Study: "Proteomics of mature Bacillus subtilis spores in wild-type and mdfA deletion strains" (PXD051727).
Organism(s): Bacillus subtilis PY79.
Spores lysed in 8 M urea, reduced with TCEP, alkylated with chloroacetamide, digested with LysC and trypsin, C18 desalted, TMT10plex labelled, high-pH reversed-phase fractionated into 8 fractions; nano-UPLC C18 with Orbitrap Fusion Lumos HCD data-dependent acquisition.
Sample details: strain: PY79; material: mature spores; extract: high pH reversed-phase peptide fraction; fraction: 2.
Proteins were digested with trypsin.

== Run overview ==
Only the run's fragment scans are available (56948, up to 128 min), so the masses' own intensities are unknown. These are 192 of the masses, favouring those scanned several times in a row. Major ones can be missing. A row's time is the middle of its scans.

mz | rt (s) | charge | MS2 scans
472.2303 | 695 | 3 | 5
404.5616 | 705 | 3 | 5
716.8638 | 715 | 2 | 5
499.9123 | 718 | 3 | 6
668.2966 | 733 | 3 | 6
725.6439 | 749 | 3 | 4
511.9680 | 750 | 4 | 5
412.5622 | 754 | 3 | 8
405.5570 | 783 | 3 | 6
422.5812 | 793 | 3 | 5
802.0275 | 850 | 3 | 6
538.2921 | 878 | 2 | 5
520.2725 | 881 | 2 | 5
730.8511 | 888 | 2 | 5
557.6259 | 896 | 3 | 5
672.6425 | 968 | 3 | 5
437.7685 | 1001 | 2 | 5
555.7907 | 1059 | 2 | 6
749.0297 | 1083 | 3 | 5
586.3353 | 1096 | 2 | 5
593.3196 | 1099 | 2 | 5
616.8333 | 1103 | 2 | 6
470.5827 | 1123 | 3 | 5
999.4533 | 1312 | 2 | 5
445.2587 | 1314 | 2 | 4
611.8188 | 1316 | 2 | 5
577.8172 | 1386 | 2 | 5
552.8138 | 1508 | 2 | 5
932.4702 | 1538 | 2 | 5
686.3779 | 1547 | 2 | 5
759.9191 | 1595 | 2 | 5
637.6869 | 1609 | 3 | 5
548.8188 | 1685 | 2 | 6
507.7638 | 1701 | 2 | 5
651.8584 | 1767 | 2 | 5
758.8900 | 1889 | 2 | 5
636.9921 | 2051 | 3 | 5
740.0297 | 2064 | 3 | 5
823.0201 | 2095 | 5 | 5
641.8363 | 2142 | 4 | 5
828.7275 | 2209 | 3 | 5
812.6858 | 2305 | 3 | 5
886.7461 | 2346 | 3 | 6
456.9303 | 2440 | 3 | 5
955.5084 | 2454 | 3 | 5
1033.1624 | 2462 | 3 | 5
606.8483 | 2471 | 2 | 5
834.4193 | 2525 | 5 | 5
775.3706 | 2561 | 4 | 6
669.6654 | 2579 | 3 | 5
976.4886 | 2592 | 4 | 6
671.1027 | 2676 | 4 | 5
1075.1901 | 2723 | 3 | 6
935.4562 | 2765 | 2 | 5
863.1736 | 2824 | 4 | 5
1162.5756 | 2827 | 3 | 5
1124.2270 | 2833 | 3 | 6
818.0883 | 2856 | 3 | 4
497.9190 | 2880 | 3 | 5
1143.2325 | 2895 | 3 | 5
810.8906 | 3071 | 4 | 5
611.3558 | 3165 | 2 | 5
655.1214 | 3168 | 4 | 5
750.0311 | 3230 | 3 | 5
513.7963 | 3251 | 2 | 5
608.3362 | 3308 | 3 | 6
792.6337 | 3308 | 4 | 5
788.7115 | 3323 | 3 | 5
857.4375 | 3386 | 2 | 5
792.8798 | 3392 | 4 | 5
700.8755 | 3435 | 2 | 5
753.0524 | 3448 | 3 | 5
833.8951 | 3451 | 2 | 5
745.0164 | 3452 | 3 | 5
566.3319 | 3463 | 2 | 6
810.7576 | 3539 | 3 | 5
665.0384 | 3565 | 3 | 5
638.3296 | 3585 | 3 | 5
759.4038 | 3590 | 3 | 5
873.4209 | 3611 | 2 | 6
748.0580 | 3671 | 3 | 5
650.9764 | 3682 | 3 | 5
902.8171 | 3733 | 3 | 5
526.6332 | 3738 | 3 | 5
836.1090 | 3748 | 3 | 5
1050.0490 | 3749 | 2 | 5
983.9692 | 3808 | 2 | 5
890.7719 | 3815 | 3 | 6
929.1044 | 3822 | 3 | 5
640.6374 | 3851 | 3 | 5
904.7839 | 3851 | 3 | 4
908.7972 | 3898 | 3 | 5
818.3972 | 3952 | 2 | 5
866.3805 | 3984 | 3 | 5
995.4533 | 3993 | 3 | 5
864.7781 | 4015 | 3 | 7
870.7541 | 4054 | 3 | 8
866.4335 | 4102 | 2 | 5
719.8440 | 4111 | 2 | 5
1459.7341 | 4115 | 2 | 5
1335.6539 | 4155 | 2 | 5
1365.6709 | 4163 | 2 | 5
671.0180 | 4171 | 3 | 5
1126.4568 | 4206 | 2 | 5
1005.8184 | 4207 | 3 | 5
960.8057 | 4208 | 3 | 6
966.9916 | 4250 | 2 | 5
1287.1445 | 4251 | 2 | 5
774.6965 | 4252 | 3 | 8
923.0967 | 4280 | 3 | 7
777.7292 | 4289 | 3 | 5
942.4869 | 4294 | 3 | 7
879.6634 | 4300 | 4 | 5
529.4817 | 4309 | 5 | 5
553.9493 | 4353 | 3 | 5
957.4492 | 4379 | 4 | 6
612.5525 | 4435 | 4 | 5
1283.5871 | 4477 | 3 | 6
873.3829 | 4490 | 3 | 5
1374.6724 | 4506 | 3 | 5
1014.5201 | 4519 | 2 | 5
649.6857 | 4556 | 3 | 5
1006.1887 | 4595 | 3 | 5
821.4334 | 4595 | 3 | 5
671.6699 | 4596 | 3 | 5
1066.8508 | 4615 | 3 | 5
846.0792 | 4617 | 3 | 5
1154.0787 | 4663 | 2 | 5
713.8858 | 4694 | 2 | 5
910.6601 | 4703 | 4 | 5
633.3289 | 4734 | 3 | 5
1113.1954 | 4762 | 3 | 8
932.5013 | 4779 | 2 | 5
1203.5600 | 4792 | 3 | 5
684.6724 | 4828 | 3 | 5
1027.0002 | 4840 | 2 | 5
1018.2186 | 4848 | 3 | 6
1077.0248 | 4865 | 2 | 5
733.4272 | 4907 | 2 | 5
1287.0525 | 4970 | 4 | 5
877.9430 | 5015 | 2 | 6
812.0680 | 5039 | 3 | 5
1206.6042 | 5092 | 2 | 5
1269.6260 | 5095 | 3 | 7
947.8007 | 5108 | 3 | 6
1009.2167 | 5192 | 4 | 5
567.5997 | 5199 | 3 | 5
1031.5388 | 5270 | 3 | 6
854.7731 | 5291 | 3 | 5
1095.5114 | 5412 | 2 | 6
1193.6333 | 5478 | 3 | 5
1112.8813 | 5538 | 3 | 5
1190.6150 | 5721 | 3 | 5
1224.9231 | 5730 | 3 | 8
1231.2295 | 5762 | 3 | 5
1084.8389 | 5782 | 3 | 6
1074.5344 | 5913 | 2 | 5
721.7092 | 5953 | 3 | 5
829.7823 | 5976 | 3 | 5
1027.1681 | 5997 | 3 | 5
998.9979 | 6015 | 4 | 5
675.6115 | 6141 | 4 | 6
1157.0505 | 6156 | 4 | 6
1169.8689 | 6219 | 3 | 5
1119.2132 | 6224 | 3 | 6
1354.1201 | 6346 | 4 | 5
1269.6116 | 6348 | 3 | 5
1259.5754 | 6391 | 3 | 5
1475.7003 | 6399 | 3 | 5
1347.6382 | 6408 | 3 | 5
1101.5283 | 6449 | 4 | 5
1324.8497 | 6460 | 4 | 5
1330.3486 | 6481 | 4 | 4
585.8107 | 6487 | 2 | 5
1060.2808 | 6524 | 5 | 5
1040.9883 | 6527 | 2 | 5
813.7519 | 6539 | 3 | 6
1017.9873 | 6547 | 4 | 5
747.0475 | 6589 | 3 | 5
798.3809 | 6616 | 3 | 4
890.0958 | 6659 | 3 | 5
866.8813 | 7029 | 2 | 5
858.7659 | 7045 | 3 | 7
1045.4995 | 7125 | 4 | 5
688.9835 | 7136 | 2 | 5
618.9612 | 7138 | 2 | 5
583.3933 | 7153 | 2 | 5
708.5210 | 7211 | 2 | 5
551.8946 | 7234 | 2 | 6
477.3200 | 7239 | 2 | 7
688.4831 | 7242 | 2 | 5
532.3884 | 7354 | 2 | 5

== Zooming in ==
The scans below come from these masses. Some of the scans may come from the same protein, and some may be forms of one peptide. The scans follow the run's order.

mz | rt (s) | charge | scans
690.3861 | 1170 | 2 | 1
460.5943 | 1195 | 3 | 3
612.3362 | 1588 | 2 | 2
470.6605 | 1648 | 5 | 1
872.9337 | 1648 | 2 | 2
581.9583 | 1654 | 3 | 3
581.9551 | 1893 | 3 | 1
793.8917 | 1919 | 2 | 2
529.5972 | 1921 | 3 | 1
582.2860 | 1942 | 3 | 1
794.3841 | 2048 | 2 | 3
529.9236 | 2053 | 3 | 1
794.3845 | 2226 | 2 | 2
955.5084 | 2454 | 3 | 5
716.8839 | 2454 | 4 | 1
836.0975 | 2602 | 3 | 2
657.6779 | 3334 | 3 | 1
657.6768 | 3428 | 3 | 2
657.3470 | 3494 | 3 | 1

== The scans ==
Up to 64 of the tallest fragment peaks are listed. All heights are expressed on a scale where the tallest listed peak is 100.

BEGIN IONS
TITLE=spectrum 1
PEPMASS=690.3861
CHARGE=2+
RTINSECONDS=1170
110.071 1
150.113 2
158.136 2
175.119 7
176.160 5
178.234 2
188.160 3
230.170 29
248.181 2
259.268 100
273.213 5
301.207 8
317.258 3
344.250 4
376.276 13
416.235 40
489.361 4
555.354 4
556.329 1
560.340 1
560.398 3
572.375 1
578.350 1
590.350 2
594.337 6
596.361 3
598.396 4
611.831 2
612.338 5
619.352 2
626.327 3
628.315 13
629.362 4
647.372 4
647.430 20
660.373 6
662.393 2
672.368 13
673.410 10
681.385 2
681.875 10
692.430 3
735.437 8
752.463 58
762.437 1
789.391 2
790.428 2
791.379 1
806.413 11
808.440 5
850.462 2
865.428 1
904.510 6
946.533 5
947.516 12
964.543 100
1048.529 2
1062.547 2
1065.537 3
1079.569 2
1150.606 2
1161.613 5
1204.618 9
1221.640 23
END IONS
Potential peptides: {"[TMT6plex]-ADPDYGK[TMT6plex]R": "near certain"}
From: Catalase X (katX, P94377)
Peaks accounted for: y1+ at 175.119 | y4+ at 752.463 | y6+ at 964.543 | y7+ at 1079.569 | b1+ at 301.207 | b2+ at 416.235 | b4+ at 628.315 | b5+ at 791.379 | y3-NH3+ at 572.375 | y4-NH3+ at 735.437 | y5-NH3+ at 850.462 | y6-H2O+ at 946.533 | y6-NH3+ at 947.516 | y7-NH3+ at 1062.547 | a1+ at 273.213 | precursor-H2O++ at 681.385 | precursor-NH3++ at 681.875 | internal YGK[TMT6plex] at 578.350 | internal PDYGK[TMT6plex] at 790.428 | whole tag at 230.170

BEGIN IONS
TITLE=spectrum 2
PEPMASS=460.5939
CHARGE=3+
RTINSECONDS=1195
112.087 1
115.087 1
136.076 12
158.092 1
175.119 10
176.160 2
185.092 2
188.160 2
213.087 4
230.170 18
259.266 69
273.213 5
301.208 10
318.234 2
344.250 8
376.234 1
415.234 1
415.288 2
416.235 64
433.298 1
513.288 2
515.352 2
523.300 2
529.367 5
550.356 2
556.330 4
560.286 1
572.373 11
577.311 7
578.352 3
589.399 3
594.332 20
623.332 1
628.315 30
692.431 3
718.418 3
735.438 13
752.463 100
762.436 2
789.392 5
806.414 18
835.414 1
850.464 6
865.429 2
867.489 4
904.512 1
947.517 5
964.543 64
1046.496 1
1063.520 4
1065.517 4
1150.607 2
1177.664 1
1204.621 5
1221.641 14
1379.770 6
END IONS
Same neutral mass as scan 1, at another charge and at about the same time. Shared peaks include scan 1's b1+, b2+, b4+, y1+, y4+ and y6+.
Potential peptides: {"[TMT6plex]-ADPDYGK[TMT6plex]R": "near certain"}
From: Catalase X (katX, P94377)
Peaks accounted for: y1+ at 175.119 | y3+ at 589.399 | y4+ at 752.463 | y5+ at 867.489 | y6+ at 964.543 | b1+ at 301.208 | b2+ at 416.235 | b3+ at 513.288 | b4+ at 628.315 | y1-NH3+ at 158.092 | y2-NH3+ at 515.352 | y3-NH3+ at 572.373 | y4-NH3+ at 735.438 | y5-NH3+ at 850.464 | y6-NH3+ at 947.517 | b7-H2O++ at 594.332 | a1+ at 273.213 | precursor+ at 1379.770 | internal DP-CO at 185.092 | internal DP at 213.087 | internal GK[TMT6plex] at 415.288 | internal YGK[TMT6plex] at 578.352 | Imm-R-NH3 at 112.087 | Imm-Y at 136.076 | whole tag at 230.170

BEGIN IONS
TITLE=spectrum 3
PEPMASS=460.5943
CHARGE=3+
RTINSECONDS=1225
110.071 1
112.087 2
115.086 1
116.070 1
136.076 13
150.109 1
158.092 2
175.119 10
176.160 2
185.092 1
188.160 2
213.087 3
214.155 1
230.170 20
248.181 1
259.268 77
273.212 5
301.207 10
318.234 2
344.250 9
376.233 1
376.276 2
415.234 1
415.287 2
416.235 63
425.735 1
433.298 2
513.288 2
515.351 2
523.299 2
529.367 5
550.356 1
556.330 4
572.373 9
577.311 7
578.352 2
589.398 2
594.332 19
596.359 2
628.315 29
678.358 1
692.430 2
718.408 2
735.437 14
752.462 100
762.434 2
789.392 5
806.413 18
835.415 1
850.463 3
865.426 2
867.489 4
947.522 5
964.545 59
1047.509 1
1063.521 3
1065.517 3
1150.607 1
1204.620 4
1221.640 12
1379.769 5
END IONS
Same precursor as scan 2. Recurring here: that scan's b2+, b3+, b4+, y1+, y3+, y4+, y5+ and y6+.
Potential peptides: {"[TMT6plex]-ADPDYGK[TMT6plex]R": "near certain"}
From: Catalase X (katX, P94377)
Peaks accounted for: y1+ at 175.119 | y3+ at 589.398 | y4+ at 752.462 | y5+ at 867.489 | y6+ at 964.545 | b1+ at 301.207 | b2+ at 416.235 | b3+ at 513.288 | b4+ at 628.315 | y1-NH3+ at 158.092 | y2-NH3+ at 515.351 | y3-NH3+ at 572.373 | y4-NH3+ at 735.437 | y5-NH3+ at 850.463 | y5-NH3++ at 425.735 | y6-NH3+ at 947.522 | b7-H2O++ at 594.332 | a1+ at 273.212 | precursor+ at 1379.769 | internal DP-CO at 185.092 | internal DP at 213.087 | internal GK[TMT6plex] at 415.287 | internal YGK[TMT6plex] at 578.352 | Imm-R-NH3 at 112.087 | Imm-Y at 136.076 | whole tag at 230.170

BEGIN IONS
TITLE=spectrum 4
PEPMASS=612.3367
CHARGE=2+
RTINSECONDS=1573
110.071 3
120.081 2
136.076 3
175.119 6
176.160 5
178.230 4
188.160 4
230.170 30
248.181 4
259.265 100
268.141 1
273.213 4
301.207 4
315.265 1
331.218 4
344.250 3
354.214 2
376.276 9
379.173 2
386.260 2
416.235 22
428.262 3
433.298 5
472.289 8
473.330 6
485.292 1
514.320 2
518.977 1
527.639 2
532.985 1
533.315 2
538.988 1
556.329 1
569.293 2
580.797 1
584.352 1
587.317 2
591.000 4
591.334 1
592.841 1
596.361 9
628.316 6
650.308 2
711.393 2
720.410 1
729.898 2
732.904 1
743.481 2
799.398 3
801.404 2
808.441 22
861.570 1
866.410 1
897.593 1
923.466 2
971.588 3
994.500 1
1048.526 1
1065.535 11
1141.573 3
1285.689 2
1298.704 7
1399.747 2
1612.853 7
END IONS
Compared with scan 1, the neutral mass is about 156.10 Da lighter. Recurring here: that scan's b1+, b2+ and b4+. Moved by the same mass: that scan's y4+ to 596.361 (y3+ here), y6+ to 808.441 (y5+ here), y7+ to 923.466 (y6+ here).
Potential peptides: {"[TMT6plex]-ADPDYGK[TMT6plex]": "near certain"}
From: Catalase X (katX, P94377)
Peaks accounted for: y1+ at 376.276 | y2+ at 433.298 | y3+ at 596.361 | y4+ at 711.393 | y5+ at 808.441 | y6+ at 923.466 | b1+ at 301.207 | b2+ at 416.235 | b4+ at 628.316 | a1+ at 273.213 | a3+ at 485.292 | Imm-Y at 136.076 | whole tag at 230.170

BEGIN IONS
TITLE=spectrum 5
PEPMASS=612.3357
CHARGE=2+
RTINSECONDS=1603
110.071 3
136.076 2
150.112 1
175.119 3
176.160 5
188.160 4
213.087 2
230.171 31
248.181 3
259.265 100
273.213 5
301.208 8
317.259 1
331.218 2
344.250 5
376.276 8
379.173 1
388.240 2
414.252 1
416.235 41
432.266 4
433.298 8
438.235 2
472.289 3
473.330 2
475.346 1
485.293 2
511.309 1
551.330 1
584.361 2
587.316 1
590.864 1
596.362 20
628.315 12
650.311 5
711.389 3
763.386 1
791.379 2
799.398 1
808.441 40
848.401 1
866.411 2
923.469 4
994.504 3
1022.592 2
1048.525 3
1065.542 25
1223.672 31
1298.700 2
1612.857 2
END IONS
The same precursor as scan 4. Shared peaks include that scan's b2+, b4+, y1+, y2+, y3+, y4+, y5+ and y6+.
Potential peptides: {"[TMT6plex]-ADPDYGK[TMT6plex]": "near certain"}
From: Catalase X (katX, P94377)
Peaks accounted for: y1+ at 376.276 | y2+ at 433.298 | y3+ at 596.362 | y4+ at 711.389 | y5+ at 808.441 | y6+ at 923.469 | b1+ at 301.208 | b2+ at 416.235 | b4+ at 628.315 | b5+ at 791.379 | b6+ at 848.401 | a1+ at 273.213 | a2+ at 388.240 | a3+ at 485.293 | a5+ at 763.386 | precursor+ at 1223.672 | Imm-Y at 136.076 | whole tag at 230.171

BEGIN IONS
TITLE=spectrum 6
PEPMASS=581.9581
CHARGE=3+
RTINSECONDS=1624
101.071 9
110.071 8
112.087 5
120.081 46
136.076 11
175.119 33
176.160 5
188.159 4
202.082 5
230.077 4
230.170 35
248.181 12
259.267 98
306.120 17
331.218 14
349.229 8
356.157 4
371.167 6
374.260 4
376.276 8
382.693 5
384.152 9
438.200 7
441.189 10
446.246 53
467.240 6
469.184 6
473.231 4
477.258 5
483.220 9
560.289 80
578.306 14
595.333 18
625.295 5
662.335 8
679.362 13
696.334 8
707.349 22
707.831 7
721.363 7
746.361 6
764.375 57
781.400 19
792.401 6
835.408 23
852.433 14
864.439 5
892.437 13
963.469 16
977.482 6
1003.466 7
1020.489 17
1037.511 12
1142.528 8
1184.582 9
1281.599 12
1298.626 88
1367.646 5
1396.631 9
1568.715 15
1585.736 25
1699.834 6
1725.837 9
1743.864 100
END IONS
Potential peptides: {"[TMT6plex]-TN[Deamidated]NFGQAGETYRR": "near certain"}
From: Catalase X (katX, P94377)
Peaks accounted for: y1+ at 175.119 | y4+ at 595.333 | y6+ at 781.400 | y7+ at 852.433 | y9+ at 1037.511 | y10+ at 1184.582 | y11+ at 1298.626 | b1+ at 331.218 | b2+ at 446.246 | b3+ at 560.289 | b5+ at 764.375 | b6+ at 892.437 | b7+ at 963.469 | b8+ at 1020.489 | y3-NH3+ at 477.258 | y4-NH3+ at 578.306 | y7-NH3+ at 835.408 | y11-NH3+ at 1281.599 | b5-H2O+ at 746.361 | b8-NH3+ at 1003.466 | b11-NH3+ at 1396.631 | a6+ at 864.439 | precursor+ at 1743.864 | internal N[Deamidated]N-CO at 202.082 | internal N[Deamidated]N at 230.077 | Imm-Q at 101.071 | Imm-R-NH3 at 112.087 | Imm-F at 120.081 | Imm-Y at 136.076 | whole tag at 230.170

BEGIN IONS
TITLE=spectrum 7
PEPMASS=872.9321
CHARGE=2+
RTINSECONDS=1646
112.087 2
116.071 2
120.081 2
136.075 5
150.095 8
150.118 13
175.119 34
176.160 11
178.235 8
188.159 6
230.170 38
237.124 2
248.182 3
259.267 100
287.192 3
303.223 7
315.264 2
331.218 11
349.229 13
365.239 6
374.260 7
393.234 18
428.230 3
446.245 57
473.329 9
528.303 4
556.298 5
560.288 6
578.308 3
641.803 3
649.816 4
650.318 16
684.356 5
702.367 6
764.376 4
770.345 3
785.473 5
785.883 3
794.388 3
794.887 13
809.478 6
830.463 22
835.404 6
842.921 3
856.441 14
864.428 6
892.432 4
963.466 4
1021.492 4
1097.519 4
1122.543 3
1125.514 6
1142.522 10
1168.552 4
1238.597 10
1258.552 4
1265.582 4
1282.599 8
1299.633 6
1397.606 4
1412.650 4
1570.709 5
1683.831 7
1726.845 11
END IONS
Compared with scan 6, the neutral mass is about 1.00 Da heavier. Recurring here: that scan's b1+, b2+, b3+, b5+ and y1+. Shifted by that mass: that scan's b8+ to 1021.492, y11+ to 1299.633.
Potential peptides: {"[TMT6plex]-TN[Deamidated]NFGQ[Deamidated]AGETYRR": "likely", "[TMT6plex]-TN[Deamidated]NFGQAGETYRR as its M+1 isotope": "long shot"}
Deamidation and a 13C precursor both add about 1 Da.
From: Catalase X (katX, P94377)
Peaks accounted for, assuming the first: y1+ at 175.119 | y11+ at 1299.633 | y11++ at 650.318 | b1+ at 331.218 | b2+ at 446.245 | b3+ at 560.288 | b5+ at 764.376 | b8+ at 1021.492 | b12+ at 1570.709 | b12++ at 785.883 | y4-NH3+ at 578.308 | y7-NH3+ at 835.404 | y8-H2O+ at 963.466 | y10-NH3+ at 1168.552 | y11-NH3+ at 1282.599 | y11-NH3++ at 641.803 | b2-H2O+ at 428.230 | b11-NH3+ at 1397.606 | a1+ at 303.223 | precursor-NH3++ at 864.428 | Imm-R-NH3 at 112.087 | Imm-F at 120.081 | Imm-Y at 136.075 | whole tag at 230.170

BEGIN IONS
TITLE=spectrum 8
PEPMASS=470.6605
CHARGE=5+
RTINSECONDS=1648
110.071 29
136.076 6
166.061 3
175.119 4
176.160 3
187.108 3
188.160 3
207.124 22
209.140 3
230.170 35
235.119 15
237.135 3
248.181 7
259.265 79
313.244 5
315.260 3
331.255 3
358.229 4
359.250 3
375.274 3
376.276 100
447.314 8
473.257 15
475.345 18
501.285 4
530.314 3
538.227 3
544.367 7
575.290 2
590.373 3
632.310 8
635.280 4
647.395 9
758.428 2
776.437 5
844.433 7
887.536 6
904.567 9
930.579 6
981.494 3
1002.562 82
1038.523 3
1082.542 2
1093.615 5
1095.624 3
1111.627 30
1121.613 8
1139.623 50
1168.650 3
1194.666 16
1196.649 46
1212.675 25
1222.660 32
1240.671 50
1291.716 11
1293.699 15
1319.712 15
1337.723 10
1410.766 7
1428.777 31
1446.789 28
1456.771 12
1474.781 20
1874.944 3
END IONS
Potential peptides: {"[TMT6plex]-QDGK[TMT6plex]DHTPHVEGDVK[TMT6plex]": "near certain"}
From: Catalase X (katX, P94377)
Peaks accounted for: y1+ at 376.276 | y2+ at 475.345 | y3+ at 590.373 | y4+ at 647.395 | y5+ at 776.437 | b1+ at 358.229 | b2+ at 473.257 | b4+ at 887.536 | b5+ at 1002.562 | b6+ at 1139.623 | b7+ at 1240.671 | b8+ at 1337.723 | b9+ at 1474.781 | b13+ at 1874.944 | y1-NH3+ at 359.250 | y5-H2O+ at 758.428 | b6-H2O+ at 1121.613 | b7-H2O+ at 1222.660 | b8-H2O+ at 1319.712 | b9-H2O+ at 1456.771 | a6+ at 1111.627 | a7+ at 1212.675 | a9+ at 1446.789 | internal PH-CO at 207.124 | internal HV-CO at 209.140 | internal PH at 235.119 | internal HV at 237.135 | internal DGK[TMT6plex] at 530.314 | internal PHVEGD at 635.280 | Imm-H at 110.071 | whole tag at 230.170

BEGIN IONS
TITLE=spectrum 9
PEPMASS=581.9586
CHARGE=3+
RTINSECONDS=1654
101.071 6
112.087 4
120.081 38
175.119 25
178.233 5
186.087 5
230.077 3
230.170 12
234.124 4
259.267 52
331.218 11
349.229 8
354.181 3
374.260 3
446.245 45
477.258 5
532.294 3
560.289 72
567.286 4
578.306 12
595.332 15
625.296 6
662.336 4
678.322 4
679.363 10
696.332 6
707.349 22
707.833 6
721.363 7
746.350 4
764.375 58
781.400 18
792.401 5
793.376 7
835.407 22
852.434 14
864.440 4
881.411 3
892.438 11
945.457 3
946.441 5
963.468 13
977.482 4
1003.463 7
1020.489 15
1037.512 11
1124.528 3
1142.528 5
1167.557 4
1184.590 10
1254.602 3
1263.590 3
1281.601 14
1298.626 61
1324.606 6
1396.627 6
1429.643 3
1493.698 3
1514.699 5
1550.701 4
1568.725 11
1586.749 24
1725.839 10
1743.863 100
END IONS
The same precursor as scan 6. The peaks in common include scan 6's b8+, y1+, y4+, y6+, y7+, y9+, y10+ and y11+.
Potential peptides: {"[TMT6plex]-TN[Deamidated]NFGQAGETYRR": "near certain"}
From: Catalase X (katX, P94377)
Peaks accounted for: y1+ at 175.119 | y4+ at 595.332 | y6+ at 781.400 | y7+ at 852.434 | y9+ at 1037.512 | y10+ at 1184.590 | y11+ at 1298.626 | b1+ at 331.218 | b2+ at 446.245 | b3+ at 560.289 | b5+ at 764.375 | b6+ at 892.438 | b7+ at 963.468 | b8+ at 1020.489 | y3-NH3+ at 477.258 | y4-NH3+ at 578.306 | y5-NH3++ at 354.181 | y7-NH3+ at 835.407 | y10-NH3+ at 1167.557 | y11-NH3+ at 1281.601 | b7-H2O+ at 945.457 | b7-NH3+ at 946.441 | b8-NH3+ at 1003.463 | b11-NH3+ at 1396.627 | a3+ at 532.294 | a6+ at 864.440 | precursor+ at 1743.863 | internal GQ at 186.087 | internal N[Deamidated]N at 230.077 | Imm-Q at 101.071 | Imm-R-NH3 at 112.087 | Imm-F at 120.081 | whole tag at 230.170

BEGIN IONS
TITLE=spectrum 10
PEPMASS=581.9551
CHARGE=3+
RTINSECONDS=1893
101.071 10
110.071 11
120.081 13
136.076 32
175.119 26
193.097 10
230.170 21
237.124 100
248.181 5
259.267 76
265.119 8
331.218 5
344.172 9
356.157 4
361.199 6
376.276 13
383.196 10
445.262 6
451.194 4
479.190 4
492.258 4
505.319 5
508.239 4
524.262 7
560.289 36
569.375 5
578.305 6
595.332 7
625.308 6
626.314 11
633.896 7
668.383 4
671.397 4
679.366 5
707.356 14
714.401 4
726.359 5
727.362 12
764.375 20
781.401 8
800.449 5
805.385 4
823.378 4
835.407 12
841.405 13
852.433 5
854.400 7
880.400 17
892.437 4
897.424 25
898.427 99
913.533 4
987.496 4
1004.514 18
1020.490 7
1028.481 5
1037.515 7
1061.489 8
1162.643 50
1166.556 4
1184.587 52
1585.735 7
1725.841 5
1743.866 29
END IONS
The same precursor as scan 6, but 4 min later. A modification may sit on another residue here, which would move the fragments between the two sites. Shared peaks include that scan's b6+, b8+, y1+, y4+, y6+, y7+, y9+ and y10+.
Potential peptides: {"[TMT6plex]-TNN[Deamidated]FGQAGETYRR": "near certain"}
From: Catalase X (katX, P94377)
Peaks accounted for: y1+ at 175.119 | y4+ at 595.332 | y6+ at 781.401 | y7+ at 852.433 | y9+ at 1037.515 | y10+ at 1184.587 | b1+ at 331.218 | b2+ at 445.262 | b3+ at 560.289 | b4+ at 707.356 | b5+ at 764.375 | b6+ at 892.437 | b8+ at 1020.490 | y4-NH3+ at 578.305 | y7-NH3+ at 835.407 | a4+ at 679.366 | precursor+ at 1743.866 | Imm-Q at 101.071 | Imm-F at 120.081 | Imm-Y at 136.076 | whole tag at 230.170

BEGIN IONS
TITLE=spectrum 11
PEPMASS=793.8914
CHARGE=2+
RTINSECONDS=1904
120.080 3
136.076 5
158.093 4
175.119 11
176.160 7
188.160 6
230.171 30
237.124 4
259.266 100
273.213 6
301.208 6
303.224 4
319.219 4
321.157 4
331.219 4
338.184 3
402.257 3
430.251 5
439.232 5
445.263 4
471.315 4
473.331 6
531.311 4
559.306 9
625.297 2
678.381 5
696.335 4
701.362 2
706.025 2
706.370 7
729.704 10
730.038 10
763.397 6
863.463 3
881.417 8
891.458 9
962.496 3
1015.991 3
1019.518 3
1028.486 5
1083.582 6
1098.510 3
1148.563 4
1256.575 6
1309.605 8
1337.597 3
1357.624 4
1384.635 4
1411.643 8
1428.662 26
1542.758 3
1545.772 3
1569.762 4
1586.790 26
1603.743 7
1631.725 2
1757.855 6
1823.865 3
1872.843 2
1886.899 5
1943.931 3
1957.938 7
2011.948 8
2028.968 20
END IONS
Against scan 10, the neutral mass is about 157.08 Da lighter. Shared peaks include scan 10's b1+, b2+ and y1+.
Potential peptides: {"[TMT6plex]-TNNFGQAGETYR": "near certain"}
From: Catalase X (katX, P94377)
Peaks accounted for: y1+ at 175.119 | y2+ at 338.184 | y3+ at 439.232 | y5+ at 625.297 | y6+ at 696.335 | y8+ at 881.417 | y9+ at 1028.486 | y11+ at 1256.575 | b1+ at 331.219 | b2+ at 445.263 | b3+ at 559.306 | b4+ at 706.370 | b5+ at 763.397 | b6+ at 891.458 | b7+ at 962.496 | b8+ at 1019.518 | b9+ at 1148.563 | y1-NH3+ at 158.093 | y2-NH3+ at 321.157 | a1+ at 303.224 | a3+ at 531.311 | a4+ at 678.381 | a6+ at 863.463 | precursor+ at 1586.790 | Imm-F at 120.080 | Imm-Y at 136.076 | whole tag at 230.171

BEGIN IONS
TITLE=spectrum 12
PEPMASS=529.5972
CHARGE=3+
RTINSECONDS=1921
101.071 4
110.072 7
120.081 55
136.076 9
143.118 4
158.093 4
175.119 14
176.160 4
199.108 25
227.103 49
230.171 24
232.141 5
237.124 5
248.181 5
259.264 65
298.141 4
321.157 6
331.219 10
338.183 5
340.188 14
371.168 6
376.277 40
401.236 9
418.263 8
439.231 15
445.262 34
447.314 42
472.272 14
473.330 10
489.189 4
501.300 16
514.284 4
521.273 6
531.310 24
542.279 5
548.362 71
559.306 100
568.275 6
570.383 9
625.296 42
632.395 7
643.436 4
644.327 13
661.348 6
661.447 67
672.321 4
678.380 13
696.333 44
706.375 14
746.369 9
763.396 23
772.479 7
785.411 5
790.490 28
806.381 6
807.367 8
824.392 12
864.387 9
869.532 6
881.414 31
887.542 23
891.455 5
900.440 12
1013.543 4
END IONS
The same neutral mass as scan 11, in a different charge state and at about the same time. Recurring here: that scan's b5+, b6+, y1+, y2+, y3+, y5+, y6+ and y8+.
Potential peptides: {"[TMT6plex]-TNNFGQAGETYR": "near certain"}
From: Catalase X (katX, P94377)
Peaks accounted for: y1+ at 175.119 | y2+ at 338.183 | y3+ at 439.231 | y4+ at 568.275 | y5+ at 625.296 | y6+ at 696.333 | y7+ at 824.392 | y8+ at 881.414 | b1+ at 331.219 | b2+ at 445.262 | b3+ at 559.306 | b4+ at 706.375 | b5+ at 763.396 | b6+ at 891.455 | y1-NH3+ at 158.093 | y2-NH3+ at 321.157 | y7-H2O+ at 806.381 | y7-NH3+ at 807.367 | y8-NH3+ at 864.387 | b3-NH3+ at 542.279 | b5-NH3+ at 746.369 | a3+ at 531.310 | a4+ at 678.380 | Imm-Q at 101.071 | Imm-F at 120.081 | Imm-Y at 136.076 | whole tag at 230.171

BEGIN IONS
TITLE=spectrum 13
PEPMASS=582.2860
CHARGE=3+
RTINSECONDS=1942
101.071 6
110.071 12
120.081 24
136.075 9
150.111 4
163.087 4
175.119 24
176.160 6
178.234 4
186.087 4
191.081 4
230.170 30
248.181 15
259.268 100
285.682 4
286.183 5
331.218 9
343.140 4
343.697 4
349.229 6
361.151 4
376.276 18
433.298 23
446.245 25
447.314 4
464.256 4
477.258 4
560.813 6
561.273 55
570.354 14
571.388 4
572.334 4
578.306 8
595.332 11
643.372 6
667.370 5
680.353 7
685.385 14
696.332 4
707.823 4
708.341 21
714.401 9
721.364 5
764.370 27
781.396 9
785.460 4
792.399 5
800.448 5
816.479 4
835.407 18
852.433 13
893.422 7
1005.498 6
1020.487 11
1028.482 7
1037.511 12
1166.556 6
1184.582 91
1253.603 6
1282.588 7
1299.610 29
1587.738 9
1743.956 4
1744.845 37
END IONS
Relative to scan 9, this peptide measures about 0.98 Da heavier. Recurring here: scan 9's b1+, b2+, y1+, y4+, y6+, y7+, y9+ and y10+. Moved by the same mass: scan 9's b3+ to 561.273, b6+ to 893.422, y11+ to 1299.610.
Potential peptides: {"[TMT6plex]-TN[Deamidated]N[Deamidated]FGQAGETYRR": "near certain"}
From: Catalase X (katX, P94377)
Peaks accounted for: y1+ at 175.119 | y4+ at 595.332 | y6+ at 781.396 | y7+ at 852.433 | y9+ at 1037.511 | y10+ at 1184.582 | y11+ at 1299.610 | y12++ at 707.823 | b1+ at 331.218 | b2+ at 446.245 | b3+ at 561.273 | b4+ at 708.341 | b6+ at 893.422 | y3-NH3+ at 477.258 | y4-NH3+ at 578.306 | y6-NH3+ at 764.370 | y7-NH3+ at 835.407 | y9-NH3+ at 1020.487 | y11-NH3+ at 1282.588 | precursor+ at 1744.845 | internal GQ at 186.087 | Imm-Q at 101.071 | Imm-F at 120.081 | Imm-Y at 136.075 | whole tag at 230.170

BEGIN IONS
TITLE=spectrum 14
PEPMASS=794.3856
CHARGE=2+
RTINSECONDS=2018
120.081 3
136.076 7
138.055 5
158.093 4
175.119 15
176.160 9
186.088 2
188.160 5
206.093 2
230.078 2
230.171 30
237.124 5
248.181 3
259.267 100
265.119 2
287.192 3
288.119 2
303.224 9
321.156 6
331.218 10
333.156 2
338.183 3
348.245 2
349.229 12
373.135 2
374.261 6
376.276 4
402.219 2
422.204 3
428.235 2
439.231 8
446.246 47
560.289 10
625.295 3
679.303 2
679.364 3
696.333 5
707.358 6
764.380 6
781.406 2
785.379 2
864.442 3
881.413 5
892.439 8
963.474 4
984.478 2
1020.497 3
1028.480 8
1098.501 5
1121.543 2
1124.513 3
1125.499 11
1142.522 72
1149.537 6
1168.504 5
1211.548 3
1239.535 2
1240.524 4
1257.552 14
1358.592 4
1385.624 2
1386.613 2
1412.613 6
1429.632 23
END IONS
Against scan 12, this peptide measures about 0.99 Da heavier. Recurring here: that scan's b1+, y1+, y2+, y3+, y5+, y6+ and y8+. Shifted by that mass: that scan's b2+ to 446.246, b3+ to 560.289, b4+ to 707.358, b5+ to 764.380, b6+ to 892.439.
Potential peptides: {"[TMT6plex]-TN[Deamidated]NFGQAGETYR": "near certain"}
From: Catalase X (katX, P94377)
Peaks accounted for: y1+ at 175.119 | y2+ at 338.183 | y3+ at 439.231 | y5+ at 625.295 | y6+ at 696.333 | y8+ at 881.413 | y9+ at 1028.480 | y10+ at 1142.522 | y11+ at 1257.552 | b1+ at 331.218 | b2+ at 446.246 | b3+ at 560.289 | b4+ at 707.358 | b5+ at 764.380 | b6+ at 892.439 | b7+ at 963.474 | b8+ at 1020.497 | b9+ at 1149.537 | y1-NH3+ at 158.093 | y2-NH3+ at 321.156 | y3-NH3+ at 422.204 | y6-NH3+ at 679.303 | y10-H2O+ at 1124.513 | y10-NH3+ at 1125.499 | y11-H2O+ at 1239.535 | y11-NH3+ at 1240.524 | b2-H2O+ at 428.235 | a1+ at 303.224 | a4+ at 679.364 | a6+ at 864.442 | a9+ at 1121.543 | precursor-H2O++ at 785.379 | internal GQ at 186.088 | internal N[Deamidated]N at 230.078 | internal TY-CO at 237.124 | internal TY at 265.119 | internal GET at 288.119 | internal FGQ at 333.156 | Imm-F at 120.081 | Imm-Y at 136.076 | whole tag at 230.171

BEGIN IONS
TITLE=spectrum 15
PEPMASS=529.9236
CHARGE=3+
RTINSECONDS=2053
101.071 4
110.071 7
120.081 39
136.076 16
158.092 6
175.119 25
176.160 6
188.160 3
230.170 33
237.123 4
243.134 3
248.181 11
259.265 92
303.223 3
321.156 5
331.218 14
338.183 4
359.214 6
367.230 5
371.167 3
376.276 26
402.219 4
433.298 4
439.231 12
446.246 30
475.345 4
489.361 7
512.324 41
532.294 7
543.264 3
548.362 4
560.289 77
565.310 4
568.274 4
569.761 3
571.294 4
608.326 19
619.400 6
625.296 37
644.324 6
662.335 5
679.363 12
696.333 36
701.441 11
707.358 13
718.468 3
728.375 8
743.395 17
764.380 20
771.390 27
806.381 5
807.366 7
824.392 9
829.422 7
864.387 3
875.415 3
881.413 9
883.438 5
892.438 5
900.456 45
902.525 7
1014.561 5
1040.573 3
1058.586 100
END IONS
The same neutral mass as scan 14, in a different charge state. The peaks in common include scan 14's b5+, b6+, y1+, y2+, y3+, y5+, y6+ and y8+.
Potential peptides: {"[TMT6plex]-TN[Deamidated]NFGQAGETYR": "very likely"}
From: Catalase X (katX, P94377)
Peaks accounted for: y1+ at 175.119 | y2+ at 338.183 | y3+ at 439.231 | y4+ at 568.274 | y5+ at 625.296 | y6+ at 696.333 | y7+ at 824.392 | y8+ at 881.413 | b1+ at 331.218 | b2+ at 446.246 | b3+ at 560.289 | b4+ at 707.358 | b5+ at 764.380 | b6+ at 892.438 | y1-NH3+ at 158.092 | y2-NH3+ at 321.156 | y7-H2O+ at 806.381 | y7-NH3+ at 807.366 | y8-NH3+ at 864.387 | b3-NH3+ at 543.264 | b6-NH3+ at 875.415 | a1+ at 303.223 | a3+ at 532.294 | a4+ at 679.363 | Imm-Q at 101.071 | Imm-F at 120.081 | Imm-Y at 136.076 | whole tag at 230.170

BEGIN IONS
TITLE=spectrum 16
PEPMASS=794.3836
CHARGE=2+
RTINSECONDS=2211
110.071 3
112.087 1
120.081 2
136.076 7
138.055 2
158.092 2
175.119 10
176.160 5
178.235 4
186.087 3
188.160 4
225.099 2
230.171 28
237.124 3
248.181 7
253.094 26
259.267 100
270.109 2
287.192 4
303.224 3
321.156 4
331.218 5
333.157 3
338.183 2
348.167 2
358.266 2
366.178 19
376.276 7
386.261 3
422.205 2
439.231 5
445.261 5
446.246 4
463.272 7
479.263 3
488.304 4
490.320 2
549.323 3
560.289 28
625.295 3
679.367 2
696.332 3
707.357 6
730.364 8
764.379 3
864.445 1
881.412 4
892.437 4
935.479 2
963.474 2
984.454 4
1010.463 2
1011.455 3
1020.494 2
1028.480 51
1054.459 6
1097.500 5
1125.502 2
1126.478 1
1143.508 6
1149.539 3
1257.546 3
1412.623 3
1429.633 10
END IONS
Same neutral mass as scan 15, in a different charge state, but 3 min later. A modification may sit on another residue here, which would move the fragments between the two sites. Recurring here: scan 15's b5+, b6+, y1+, y2+, y3+, y5+, y6+ and y8+.
Potential peptides: {"[TMT6plex]-TNN[Deamidated]FGQAGETYR": "near certain"}
From: Catalase X (katX, P94377)
Peaks accounted for: y1+ at 175.119 | y2+ at 338.183 | y3+ at 439.231 | y5+ at 625.295 | y6+ at 696.332 | y8+ at 881.412 | y9+ at 1028.480 | y10+ at 1143.508 | y11+ at 1257.546 | b1+ at 331.218 | b2+ at 445.261 | b3+ at 560.289 | b4+ at 707.357 | b5+ at 764.379 | b6+ at 892.437 | b7+ at 963.474 | b8+ at 1020.494 | b9+ at 1149.539 | y1-NH3+ at 158.092 | y2-NH3+ at 321.156 | y3-NH3+ at 422.205 | y9-H2O+ at 1010.463 | y9-NH3+ at 1011.455 | y10-H2O+ at 1125.502 | y10-NH3+ at 1126.478 | a1+ at 303.224 | a4+ at 679.367 | a6+ at 864.445 | a7+ at 935.479 | internal FGQ at 333.157 | Imm-R-NH3 at 112.087 | Imm-F at 120.081 | Imm-Y at 136.076 | whole tag at 230.171

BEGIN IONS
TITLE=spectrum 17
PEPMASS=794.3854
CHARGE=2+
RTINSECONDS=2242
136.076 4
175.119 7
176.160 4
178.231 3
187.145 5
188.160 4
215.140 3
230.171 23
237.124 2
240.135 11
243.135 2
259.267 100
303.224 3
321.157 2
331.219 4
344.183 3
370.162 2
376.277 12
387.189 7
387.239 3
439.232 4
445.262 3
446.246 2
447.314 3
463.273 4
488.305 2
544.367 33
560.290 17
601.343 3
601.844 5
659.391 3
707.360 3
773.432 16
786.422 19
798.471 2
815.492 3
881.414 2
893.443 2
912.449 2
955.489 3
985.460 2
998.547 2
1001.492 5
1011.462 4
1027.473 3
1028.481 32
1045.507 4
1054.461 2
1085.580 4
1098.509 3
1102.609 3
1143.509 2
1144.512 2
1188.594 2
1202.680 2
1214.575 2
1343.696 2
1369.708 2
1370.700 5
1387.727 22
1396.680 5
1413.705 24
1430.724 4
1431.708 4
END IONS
The same precursor as scan 14, but 4 min later. A modification may sit on another residue here, which would move the fragments between the two sites. Recurring here: scan 14's b1+, b3+, b4+, y1+, y3+, y8+ and y9+.
Potential peptides: {"[TMT6plex]-TNN[Deamidated]FGQAGETYR": "near certain"}
From: Catalase X (katX, P94377)
Peaks accounted for: y1+ at 175.119 | y3+ at 439.232 | y8+ at 881.414 | y9+ at 1028.481 | y10+ at 1143.509 | b1+ at 331.219 | b2+ at 445.262 | b3+ at 560.290 | b4+ at 707.360 | y2-NH3+ at 321.157 | y9-NH3+ at 1011.462 | a1+ at 303.224 | Imm-Y at 136.076 | whole tag at 230.171 | y10+ isotope at 1144.512

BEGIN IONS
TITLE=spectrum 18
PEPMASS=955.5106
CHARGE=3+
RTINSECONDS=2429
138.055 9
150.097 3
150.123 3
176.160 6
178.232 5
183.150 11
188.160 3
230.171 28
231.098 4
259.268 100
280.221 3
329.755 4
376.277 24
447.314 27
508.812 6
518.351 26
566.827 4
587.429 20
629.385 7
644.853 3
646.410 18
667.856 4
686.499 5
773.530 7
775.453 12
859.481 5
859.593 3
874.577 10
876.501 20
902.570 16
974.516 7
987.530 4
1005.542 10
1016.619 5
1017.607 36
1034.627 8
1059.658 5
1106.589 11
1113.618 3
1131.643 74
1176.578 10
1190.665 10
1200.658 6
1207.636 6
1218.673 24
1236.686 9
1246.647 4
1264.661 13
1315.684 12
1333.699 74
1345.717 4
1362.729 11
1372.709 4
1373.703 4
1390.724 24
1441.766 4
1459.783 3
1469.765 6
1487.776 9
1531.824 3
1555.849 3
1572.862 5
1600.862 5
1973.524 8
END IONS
Potential peptides: {"[TMT6plex]-K[TMT6plex]VSENN[Deamidated]SN[Deamidated]GPIGTTETEQAAK[TMT6plex]": "near certain"}
From: Catalase X (katX, P94377)
Peaks accounted for: y1+ at 376.277 | y2+ at 447.314 | y3+ at 518.351 | y4+ at 646.410 | y5+ at 775.453 | y6+ at 876.501 | y7+ at 1005.542 | y8+ at 1106.589 | y9+ at 1207.636 | y10+ at 1264.661 | y13+ at 1531.824 | b1+ at 587.429 | b2+ at 686.499 | b3+ at 773.530 | b4+ at 902.570 | b5+ at 1016.619 | b5++ at 508.812 | b6+ at 1131.643 | b7+ at 1218.673 | b8+ at 1333.699 | b9+ at 1390.724 | b10+ at 1487.776 | b11+ at 1600.862 | y4-NH3+ at 629.385 | y6-NH3+ at 859.481 | y7-H2O+ at 987.530 | y10-H2O+ at 1246.647 | b7-H2O+ at 1200.658 | b8-H2O+ at 1315.684 | b9-H2O+ at 1372.709 | b9-NH3+ at 1373.703 | b10-H2O+ at 1469.765 | a4+ at 874.577 | a9+ at 1362.729 | a10+ at 1459.783 | a11+ at 1572.862 | internal TE at 231.098 | whole tag at 230.171

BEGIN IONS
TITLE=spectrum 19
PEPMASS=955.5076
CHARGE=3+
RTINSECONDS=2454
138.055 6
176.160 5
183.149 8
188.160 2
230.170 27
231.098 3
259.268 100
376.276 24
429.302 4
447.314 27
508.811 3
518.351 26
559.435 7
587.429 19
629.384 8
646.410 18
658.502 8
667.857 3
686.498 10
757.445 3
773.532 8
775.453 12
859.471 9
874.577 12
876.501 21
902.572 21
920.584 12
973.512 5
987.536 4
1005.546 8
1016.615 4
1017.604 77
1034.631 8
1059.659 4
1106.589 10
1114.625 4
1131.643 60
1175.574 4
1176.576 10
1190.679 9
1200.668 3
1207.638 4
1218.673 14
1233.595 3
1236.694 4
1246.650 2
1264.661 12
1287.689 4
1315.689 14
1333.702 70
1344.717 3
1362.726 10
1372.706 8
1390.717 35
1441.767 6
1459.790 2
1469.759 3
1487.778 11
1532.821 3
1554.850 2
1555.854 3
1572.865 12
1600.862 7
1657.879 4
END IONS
Same precursor as scan 18 and at about the same time. The peaks in common include scan 18's y3+, y4+, y5+, y6+, y7+, y8+, y9+ and y10+.
Potential peptides: {"[TMT6plex]-K[TMT6plex]VSENN[Deamidated]SN[Deamidated]GPIGTTETEQAAK[TMT6plex]": "very likely"}
From: Catalase X (katX, P94377)
Peaks accounted for: y1+ at 376.276 | y2+ at 447.314 | y3+ at 518.351 | y4+ at 646.410 | y5+ at 775.453 | y6+ at 876.501 | y7+ at 1005.546 | y8+ at 1106.589 | y9+ at 1207.638 | y10+ at 1264.661 | b1+ at 587.429 | b2+ at 686.498 | b3+ at 773.532 | b4+ at 902.572 | b5+ at 1016.615 | b5++ at 508.811 | b6+ at 1131.643 | b7+ at 1218.673 | b8+ at 1333.702 | b9+ at 1390.717 | b10+ at 1487.778 | b11+ at 1600.862 | b12+ at 1657.879 | y2-H2O+ at 429.302 | y4-NH3+ at 629.384 | y5-H2O+ at 757.445 | y6-NH3+ at 859.471 | y7-H2O+ at 987.536 | y10-H2O+ at 1246.650 | b6-NH3+ at 1114.625 | b7-H2O+ at 1200.668 | b8-H2O+ at 1315.689 | b9-H2O+ at 1372.706 | b10-H2O+ at 1469.759 | a1+ at 559.435 | a2+ at 658.502 | a4+ at 874.577 | a7+ at 1190.679 | a9+ at 1362.726 | a10+ at 1459.790 | a11+ at 1572.865 | internal TE at 231.098 | whole tag at 230.170

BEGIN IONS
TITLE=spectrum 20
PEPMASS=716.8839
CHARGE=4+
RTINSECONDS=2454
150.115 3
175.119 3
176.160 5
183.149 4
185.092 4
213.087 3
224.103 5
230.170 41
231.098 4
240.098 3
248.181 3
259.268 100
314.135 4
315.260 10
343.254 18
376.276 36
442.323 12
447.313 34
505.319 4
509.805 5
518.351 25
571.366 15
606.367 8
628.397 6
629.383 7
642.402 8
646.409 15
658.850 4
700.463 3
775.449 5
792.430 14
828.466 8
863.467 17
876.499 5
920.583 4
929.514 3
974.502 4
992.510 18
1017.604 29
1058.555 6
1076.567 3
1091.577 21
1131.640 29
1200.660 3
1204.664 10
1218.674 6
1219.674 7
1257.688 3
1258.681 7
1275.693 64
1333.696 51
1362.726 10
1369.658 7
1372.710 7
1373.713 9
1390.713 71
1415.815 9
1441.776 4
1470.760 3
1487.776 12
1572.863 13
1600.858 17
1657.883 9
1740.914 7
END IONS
The same neutral mass as scan 18, in a different charge state and at about the same time. A modification may sit on another residue here, which would move the fragments between the two sites. Shared peaks include that scan's b10+, b11+, y1+, y2+, y3+, y4+, y5+ and y6+.
Potential peptides: {"[TMT6plex]-K[TMT6plex]VSEN[Deamidated]NSN[Deamidated]GPIGTTETEQAAK[TMT6plex]": "very likely", "[TMT6plex]-K[TMT6plex]VSENN[Deamidated]SN[Deamidated]GPIGTTETEQAAK[TMT6plex]": "long shot"}
The doubt is over which residue is modified.
From: Catalase X (katX, P94377)
Peaks accounted for, assuming the first: y1+ at 376.276 | y2+ at 447.313 | y3+ at 518.351 | y4+ at 646.409 | y5+ at 775.449 | y6+ at 876.499 | b5+ at 1017.604 | b6+ at 1131.640 | b7+ at 1218.674 | b8+ at 1333.696 | b9+ at 1390.713 | b10+ at 1487.776 | b11+ at 1600.858 | b12+ at 1657.883 | y4-H2O+ at 628.397 | y4-NH3+ at 629.383 | b7-H2O+ at 1200.660 | b9-H2O+ at 1372.710 | b10-NH3+ at 1470.760 | b13-H2O+ at 1740.914 | a9+ at 1362.726 | a11+ at 1572.863 | internal TE-H2O at 213.087 | internal TE at 231.098 | whole tag at 230.170 | b7+ isotope at 1219.674 | b9-H2O+ isotope at 1373.713

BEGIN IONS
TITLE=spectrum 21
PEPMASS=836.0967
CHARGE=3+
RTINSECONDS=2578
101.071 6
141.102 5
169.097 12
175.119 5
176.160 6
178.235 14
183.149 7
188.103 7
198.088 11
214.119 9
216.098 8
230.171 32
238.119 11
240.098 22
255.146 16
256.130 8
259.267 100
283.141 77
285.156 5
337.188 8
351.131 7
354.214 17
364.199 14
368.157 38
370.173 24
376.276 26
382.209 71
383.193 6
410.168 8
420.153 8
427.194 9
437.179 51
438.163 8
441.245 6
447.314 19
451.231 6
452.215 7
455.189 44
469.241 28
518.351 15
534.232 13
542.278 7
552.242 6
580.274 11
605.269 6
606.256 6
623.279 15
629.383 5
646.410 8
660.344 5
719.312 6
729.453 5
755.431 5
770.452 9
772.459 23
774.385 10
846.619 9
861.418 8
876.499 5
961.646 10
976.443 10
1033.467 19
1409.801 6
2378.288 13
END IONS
Relative to scan 19, this peptide measures about 358.23 Da lighter. Shared peaks include scan 19's y1+, y2+, y3+, y4+ and y6+.
Potential peptides: {"[TMT6plex]-VSEN[Deamidated]NSNGPIGTTETEQAAK[TMT6plex]": "very likely"}
From: Catalase X (katX, P94377)
Peaks accounted for: y1+ at 376.276 | y2+ at 447.314 | y3+ at 518.351 | y4+ at 646.410 | y6+ at 876.499 | b4+ at 660.344 | b5+ at 774.385 | b6+ at 861.418 | y4-NH3+ at 629.383 | Imm-Q at 101.071 | whole tag at 230.171

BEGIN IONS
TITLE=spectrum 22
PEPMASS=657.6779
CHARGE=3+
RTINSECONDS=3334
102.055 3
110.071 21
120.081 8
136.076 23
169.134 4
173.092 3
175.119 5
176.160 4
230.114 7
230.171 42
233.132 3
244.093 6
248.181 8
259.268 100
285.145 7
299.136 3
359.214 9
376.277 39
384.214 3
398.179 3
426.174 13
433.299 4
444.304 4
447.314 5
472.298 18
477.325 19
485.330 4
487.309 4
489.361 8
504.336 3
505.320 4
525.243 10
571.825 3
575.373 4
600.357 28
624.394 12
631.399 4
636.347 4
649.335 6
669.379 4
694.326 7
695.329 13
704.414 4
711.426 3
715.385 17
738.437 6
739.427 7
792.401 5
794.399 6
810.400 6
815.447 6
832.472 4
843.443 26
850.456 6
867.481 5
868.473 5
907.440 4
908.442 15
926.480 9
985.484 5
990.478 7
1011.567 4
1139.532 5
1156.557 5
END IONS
Potential peptides: {"[TMT6plex]-EIQDQM[Oxidation]IEN[Deamidated]FTK[TMT6plex]": "likely", "[TMT6plex]-EIQDQM[Oxidation]IENFTK[TMT6plex] as its M+1 isotope": "long shot"}
Deamidation and a 13C precursor both add about 1 Da.
From: Catalase X (katX, P94377)
Peaks accounted for, assuming the first: y1+ at 376.277 | y2+ at 477.325 | y3+ at 624.394 | y4+ at 739.427 | b1+ at 359.214 | b2+ at 472.298 | b3+ at 600.357 | b4+ at 715.385 | b5+ at 843.443 | b6+ at 990.478 | y5-H2O+ at 850.456 | b6-CH4SO+ at 926.480 | a2+ at 444.304 | a5+ at 815.447 | precursor-CH4SO+++ at 636.347 | Imm-E at 102.055 | Imm-F at 120.081 | whole tag at 230.171

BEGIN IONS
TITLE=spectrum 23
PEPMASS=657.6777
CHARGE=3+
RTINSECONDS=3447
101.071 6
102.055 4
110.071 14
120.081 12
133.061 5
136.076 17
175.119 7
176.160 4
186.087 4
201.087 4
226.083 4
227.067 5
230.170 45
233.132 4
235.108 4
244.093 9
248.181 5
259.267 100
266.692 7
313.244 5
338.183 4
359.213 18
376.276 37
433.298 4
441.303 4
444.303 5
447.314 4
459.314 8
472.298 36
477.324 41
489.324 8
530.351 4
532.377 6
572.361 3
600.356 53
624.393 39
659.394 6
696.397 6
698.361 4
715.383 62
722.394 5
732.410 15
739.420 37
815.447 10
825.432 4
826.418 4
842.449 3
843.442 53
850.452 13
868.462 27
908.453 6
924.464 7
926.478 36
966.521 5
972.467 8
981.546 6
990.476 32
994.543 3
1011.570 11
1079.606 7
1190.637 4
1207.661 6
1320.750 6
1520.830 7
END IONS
Potential peptides: {"[TMT6plex]-EIQDQM[Oxidation]IEN[Deamidated]FTK[TMT6plex]": "near certain"}
From: Catalase X (katX, P94377)
Peaks accounted for: y1+ at 376.276 | y2+ at 477.324 | y3+ at 624.393 | y4+ at 739.420 | y5+ at 868.462 | y6+ at 981.546 | b1+ at 359.213 | b2+ at 472.298 | b3+ at 600.356 | b4+ at 715.383 | b5+ at 843.442 | b6+ at 990.476 | y2-H2O+ at 459.314 | y4-NH3+ at 722.394 | y5-H2O+ at 850.452 | b4-NH3+ at 698.361 | b5-H2O+ at 825.432 | b5-NH3+ at 826.418 | b6-CH4SO+ at 926.478 | b6-H2O+ at 972.467 | a2+ at 444.303 | a3+ at 572.361 | a5+ at 815.447 | internal QD at 244.093 | Imm-Q at 101.071 | Imm-E at 102.055 | Imm-F at 120.081 | whole tag at 230.170

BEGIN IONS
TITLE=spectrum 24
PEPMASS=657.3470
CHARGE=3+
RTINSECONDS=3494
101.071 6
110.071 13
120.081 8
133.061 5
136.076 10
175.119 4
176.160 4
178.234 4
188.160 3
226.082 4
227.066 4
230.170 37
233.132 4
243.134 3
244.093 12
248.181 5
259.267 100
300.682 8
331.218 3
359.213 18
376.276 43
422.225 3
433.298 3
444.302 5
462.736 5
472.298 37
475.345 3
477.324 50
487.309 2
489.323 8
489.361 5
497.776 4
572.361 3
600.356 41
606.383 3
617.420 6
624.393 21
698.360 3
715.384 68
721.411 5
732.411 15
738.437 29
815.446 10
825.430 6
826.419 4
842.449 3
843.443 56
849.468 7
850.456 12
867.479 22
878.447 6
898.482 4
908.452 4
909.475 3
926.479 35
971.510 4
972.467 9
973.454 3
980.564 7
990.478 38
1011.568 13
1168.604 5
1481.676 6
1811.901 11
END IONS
Relative to scan 23, the neutral mass is about 0.99 Da lighter. Recurring here: that scan's b2+, b3+, b4+, b5+, b6+, y1+, y2+ and y3+. Shifted by that mass: that scan's y4+ to 738.437, y5+ to 867.479, y6+ to 980.564.
Potential peptides: {"[TMT6plex]-EIQDQM[Oxidation]IENFTK[TMT6plex]": "near certain"}
From: Catalase X (katX, P94377)
Peaks accounted for: y1+ at 376.276 | y2+ at 477.324 | y3+ at 624.393 | y4+ at 738.437 | y5+ at 867.479 | y6+ at 980.564 | b1+ at 359.213 | b2+ at 472.298 | b3+ at 600.356 | b4+ at 715.384 | b5+ at 843.443 | b6+ at 990.478 | y3-H2O+ at 606.383 | y4-NH3+ at 721.411 | y5-H2O+ at 849.468 | y5-NH3+ at 850.456 | b4-NH3+ at 698.360 | b5-H2O+ at 825.430 | b5-NH3+ at 826.419 | b6-CH4SO+ at 926.479 | b6-H2O+ at 972.467 | b6-NH3+ at 973.454 | b8-CH4SO+ at 1168.604 | a1+ at 331.218 | a2+ at 444.302 | a3+ at 572.361 | a5+ at 815.446 | internal IE at 243.134 | internal QD at 244.093 | Imm-Q at 101.071 | Imm-F at 120.081 | whole tag at 230.170

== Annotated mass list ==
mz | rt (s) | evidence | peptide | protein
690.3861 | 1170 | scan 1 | [TMT6plex]-ADPDYGK[TMT6plex]R | katX
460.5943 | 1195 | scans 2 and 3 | [TMT6plex]-ADPDYGK[TMT6plex]R | katX
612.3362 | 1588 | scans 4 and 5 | [TMT6plex]-ADPDYGK[TMT6plex] | katX
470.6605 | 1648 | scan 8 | [TMT6plex]-QDGK[TMT6plex]DHTPHVEGDVK[TMT6plex] | katX
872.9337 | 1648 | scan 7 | [TMT6plex]-TN[Deamidated]NFGQ[Deamidated]AGETYRR (uncertain) | katX
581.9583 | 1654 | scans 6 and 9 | [TMT6plex]-TN[Deamidated]NFGQAGETYRR | katX
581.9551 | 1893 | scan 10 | [TMT6plex]-TNN[Deamidated]FGQAGETYRR | katX
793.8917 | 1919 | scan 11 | [TMT6plex]-TNNFGQAGETYR | katX
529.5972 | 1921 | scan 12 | [TMT6plex]-TNNFGQAGETYR | katX
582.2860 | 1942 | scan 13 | [TMT6plex]-TN[Deamidated]N[Deamidated]FGQAGETYRR | katX
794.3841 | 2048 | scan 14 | [TMT6plex]-TN[Deamidated]NFGQAGETYR | katX
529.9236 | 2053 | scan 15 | [TMT6plex]-TN[Deamidated]NFGQAGETYR | katX
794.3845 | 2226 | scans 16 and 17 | [TMT6plex]-TNN[Deamidated]FGQAGETYR | katX
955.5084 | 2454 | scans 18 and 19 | [TMT6plex]-K[TMT6plex]VSENN[Deamidated]SN[Deamidated]GPIGTTETEQAAK[TMT6plex] | katX
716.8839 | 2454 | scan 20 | [TMT6plex]-K[TMT6plex]VSEN[Deamidated]NSN[Deamidated]GPIGTTETEQAAK[TMT6plex] (site uncertain) | katX
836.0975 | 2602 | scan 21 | [TMT6plex]-VSEN[Deamidated]NSNGPIGTTETEQAAK[TMT6plex] | katX
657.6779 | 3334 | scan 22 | [TMT6plex]-EIQDQM[Oxidation]IEN[Deamidated]FTK[TMT6plex] (uncertain) | katX
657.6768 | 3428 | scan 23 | [TMT6plex]-EIQDQM[Oxidation]IEN[Deamidated]FTK[TMT6plex] | katX
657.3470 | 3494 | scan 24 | [TMT6plex]-EIQDQM[Oxidation]IENFTK[TMT6plex] | katX

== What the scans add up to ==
- Scans 1, 2, 3, 4, 5, 6, 7, 8, 9, 10, 11, 12, 13, 14, 15, 16, 17, 18, 19, 20, 21, 22, 23 and 24: 8 peptides of Catalase X (katX, P94377). These scans cover residues 433-447, 454-466, 489-508 and 515-535 of its 547 residues.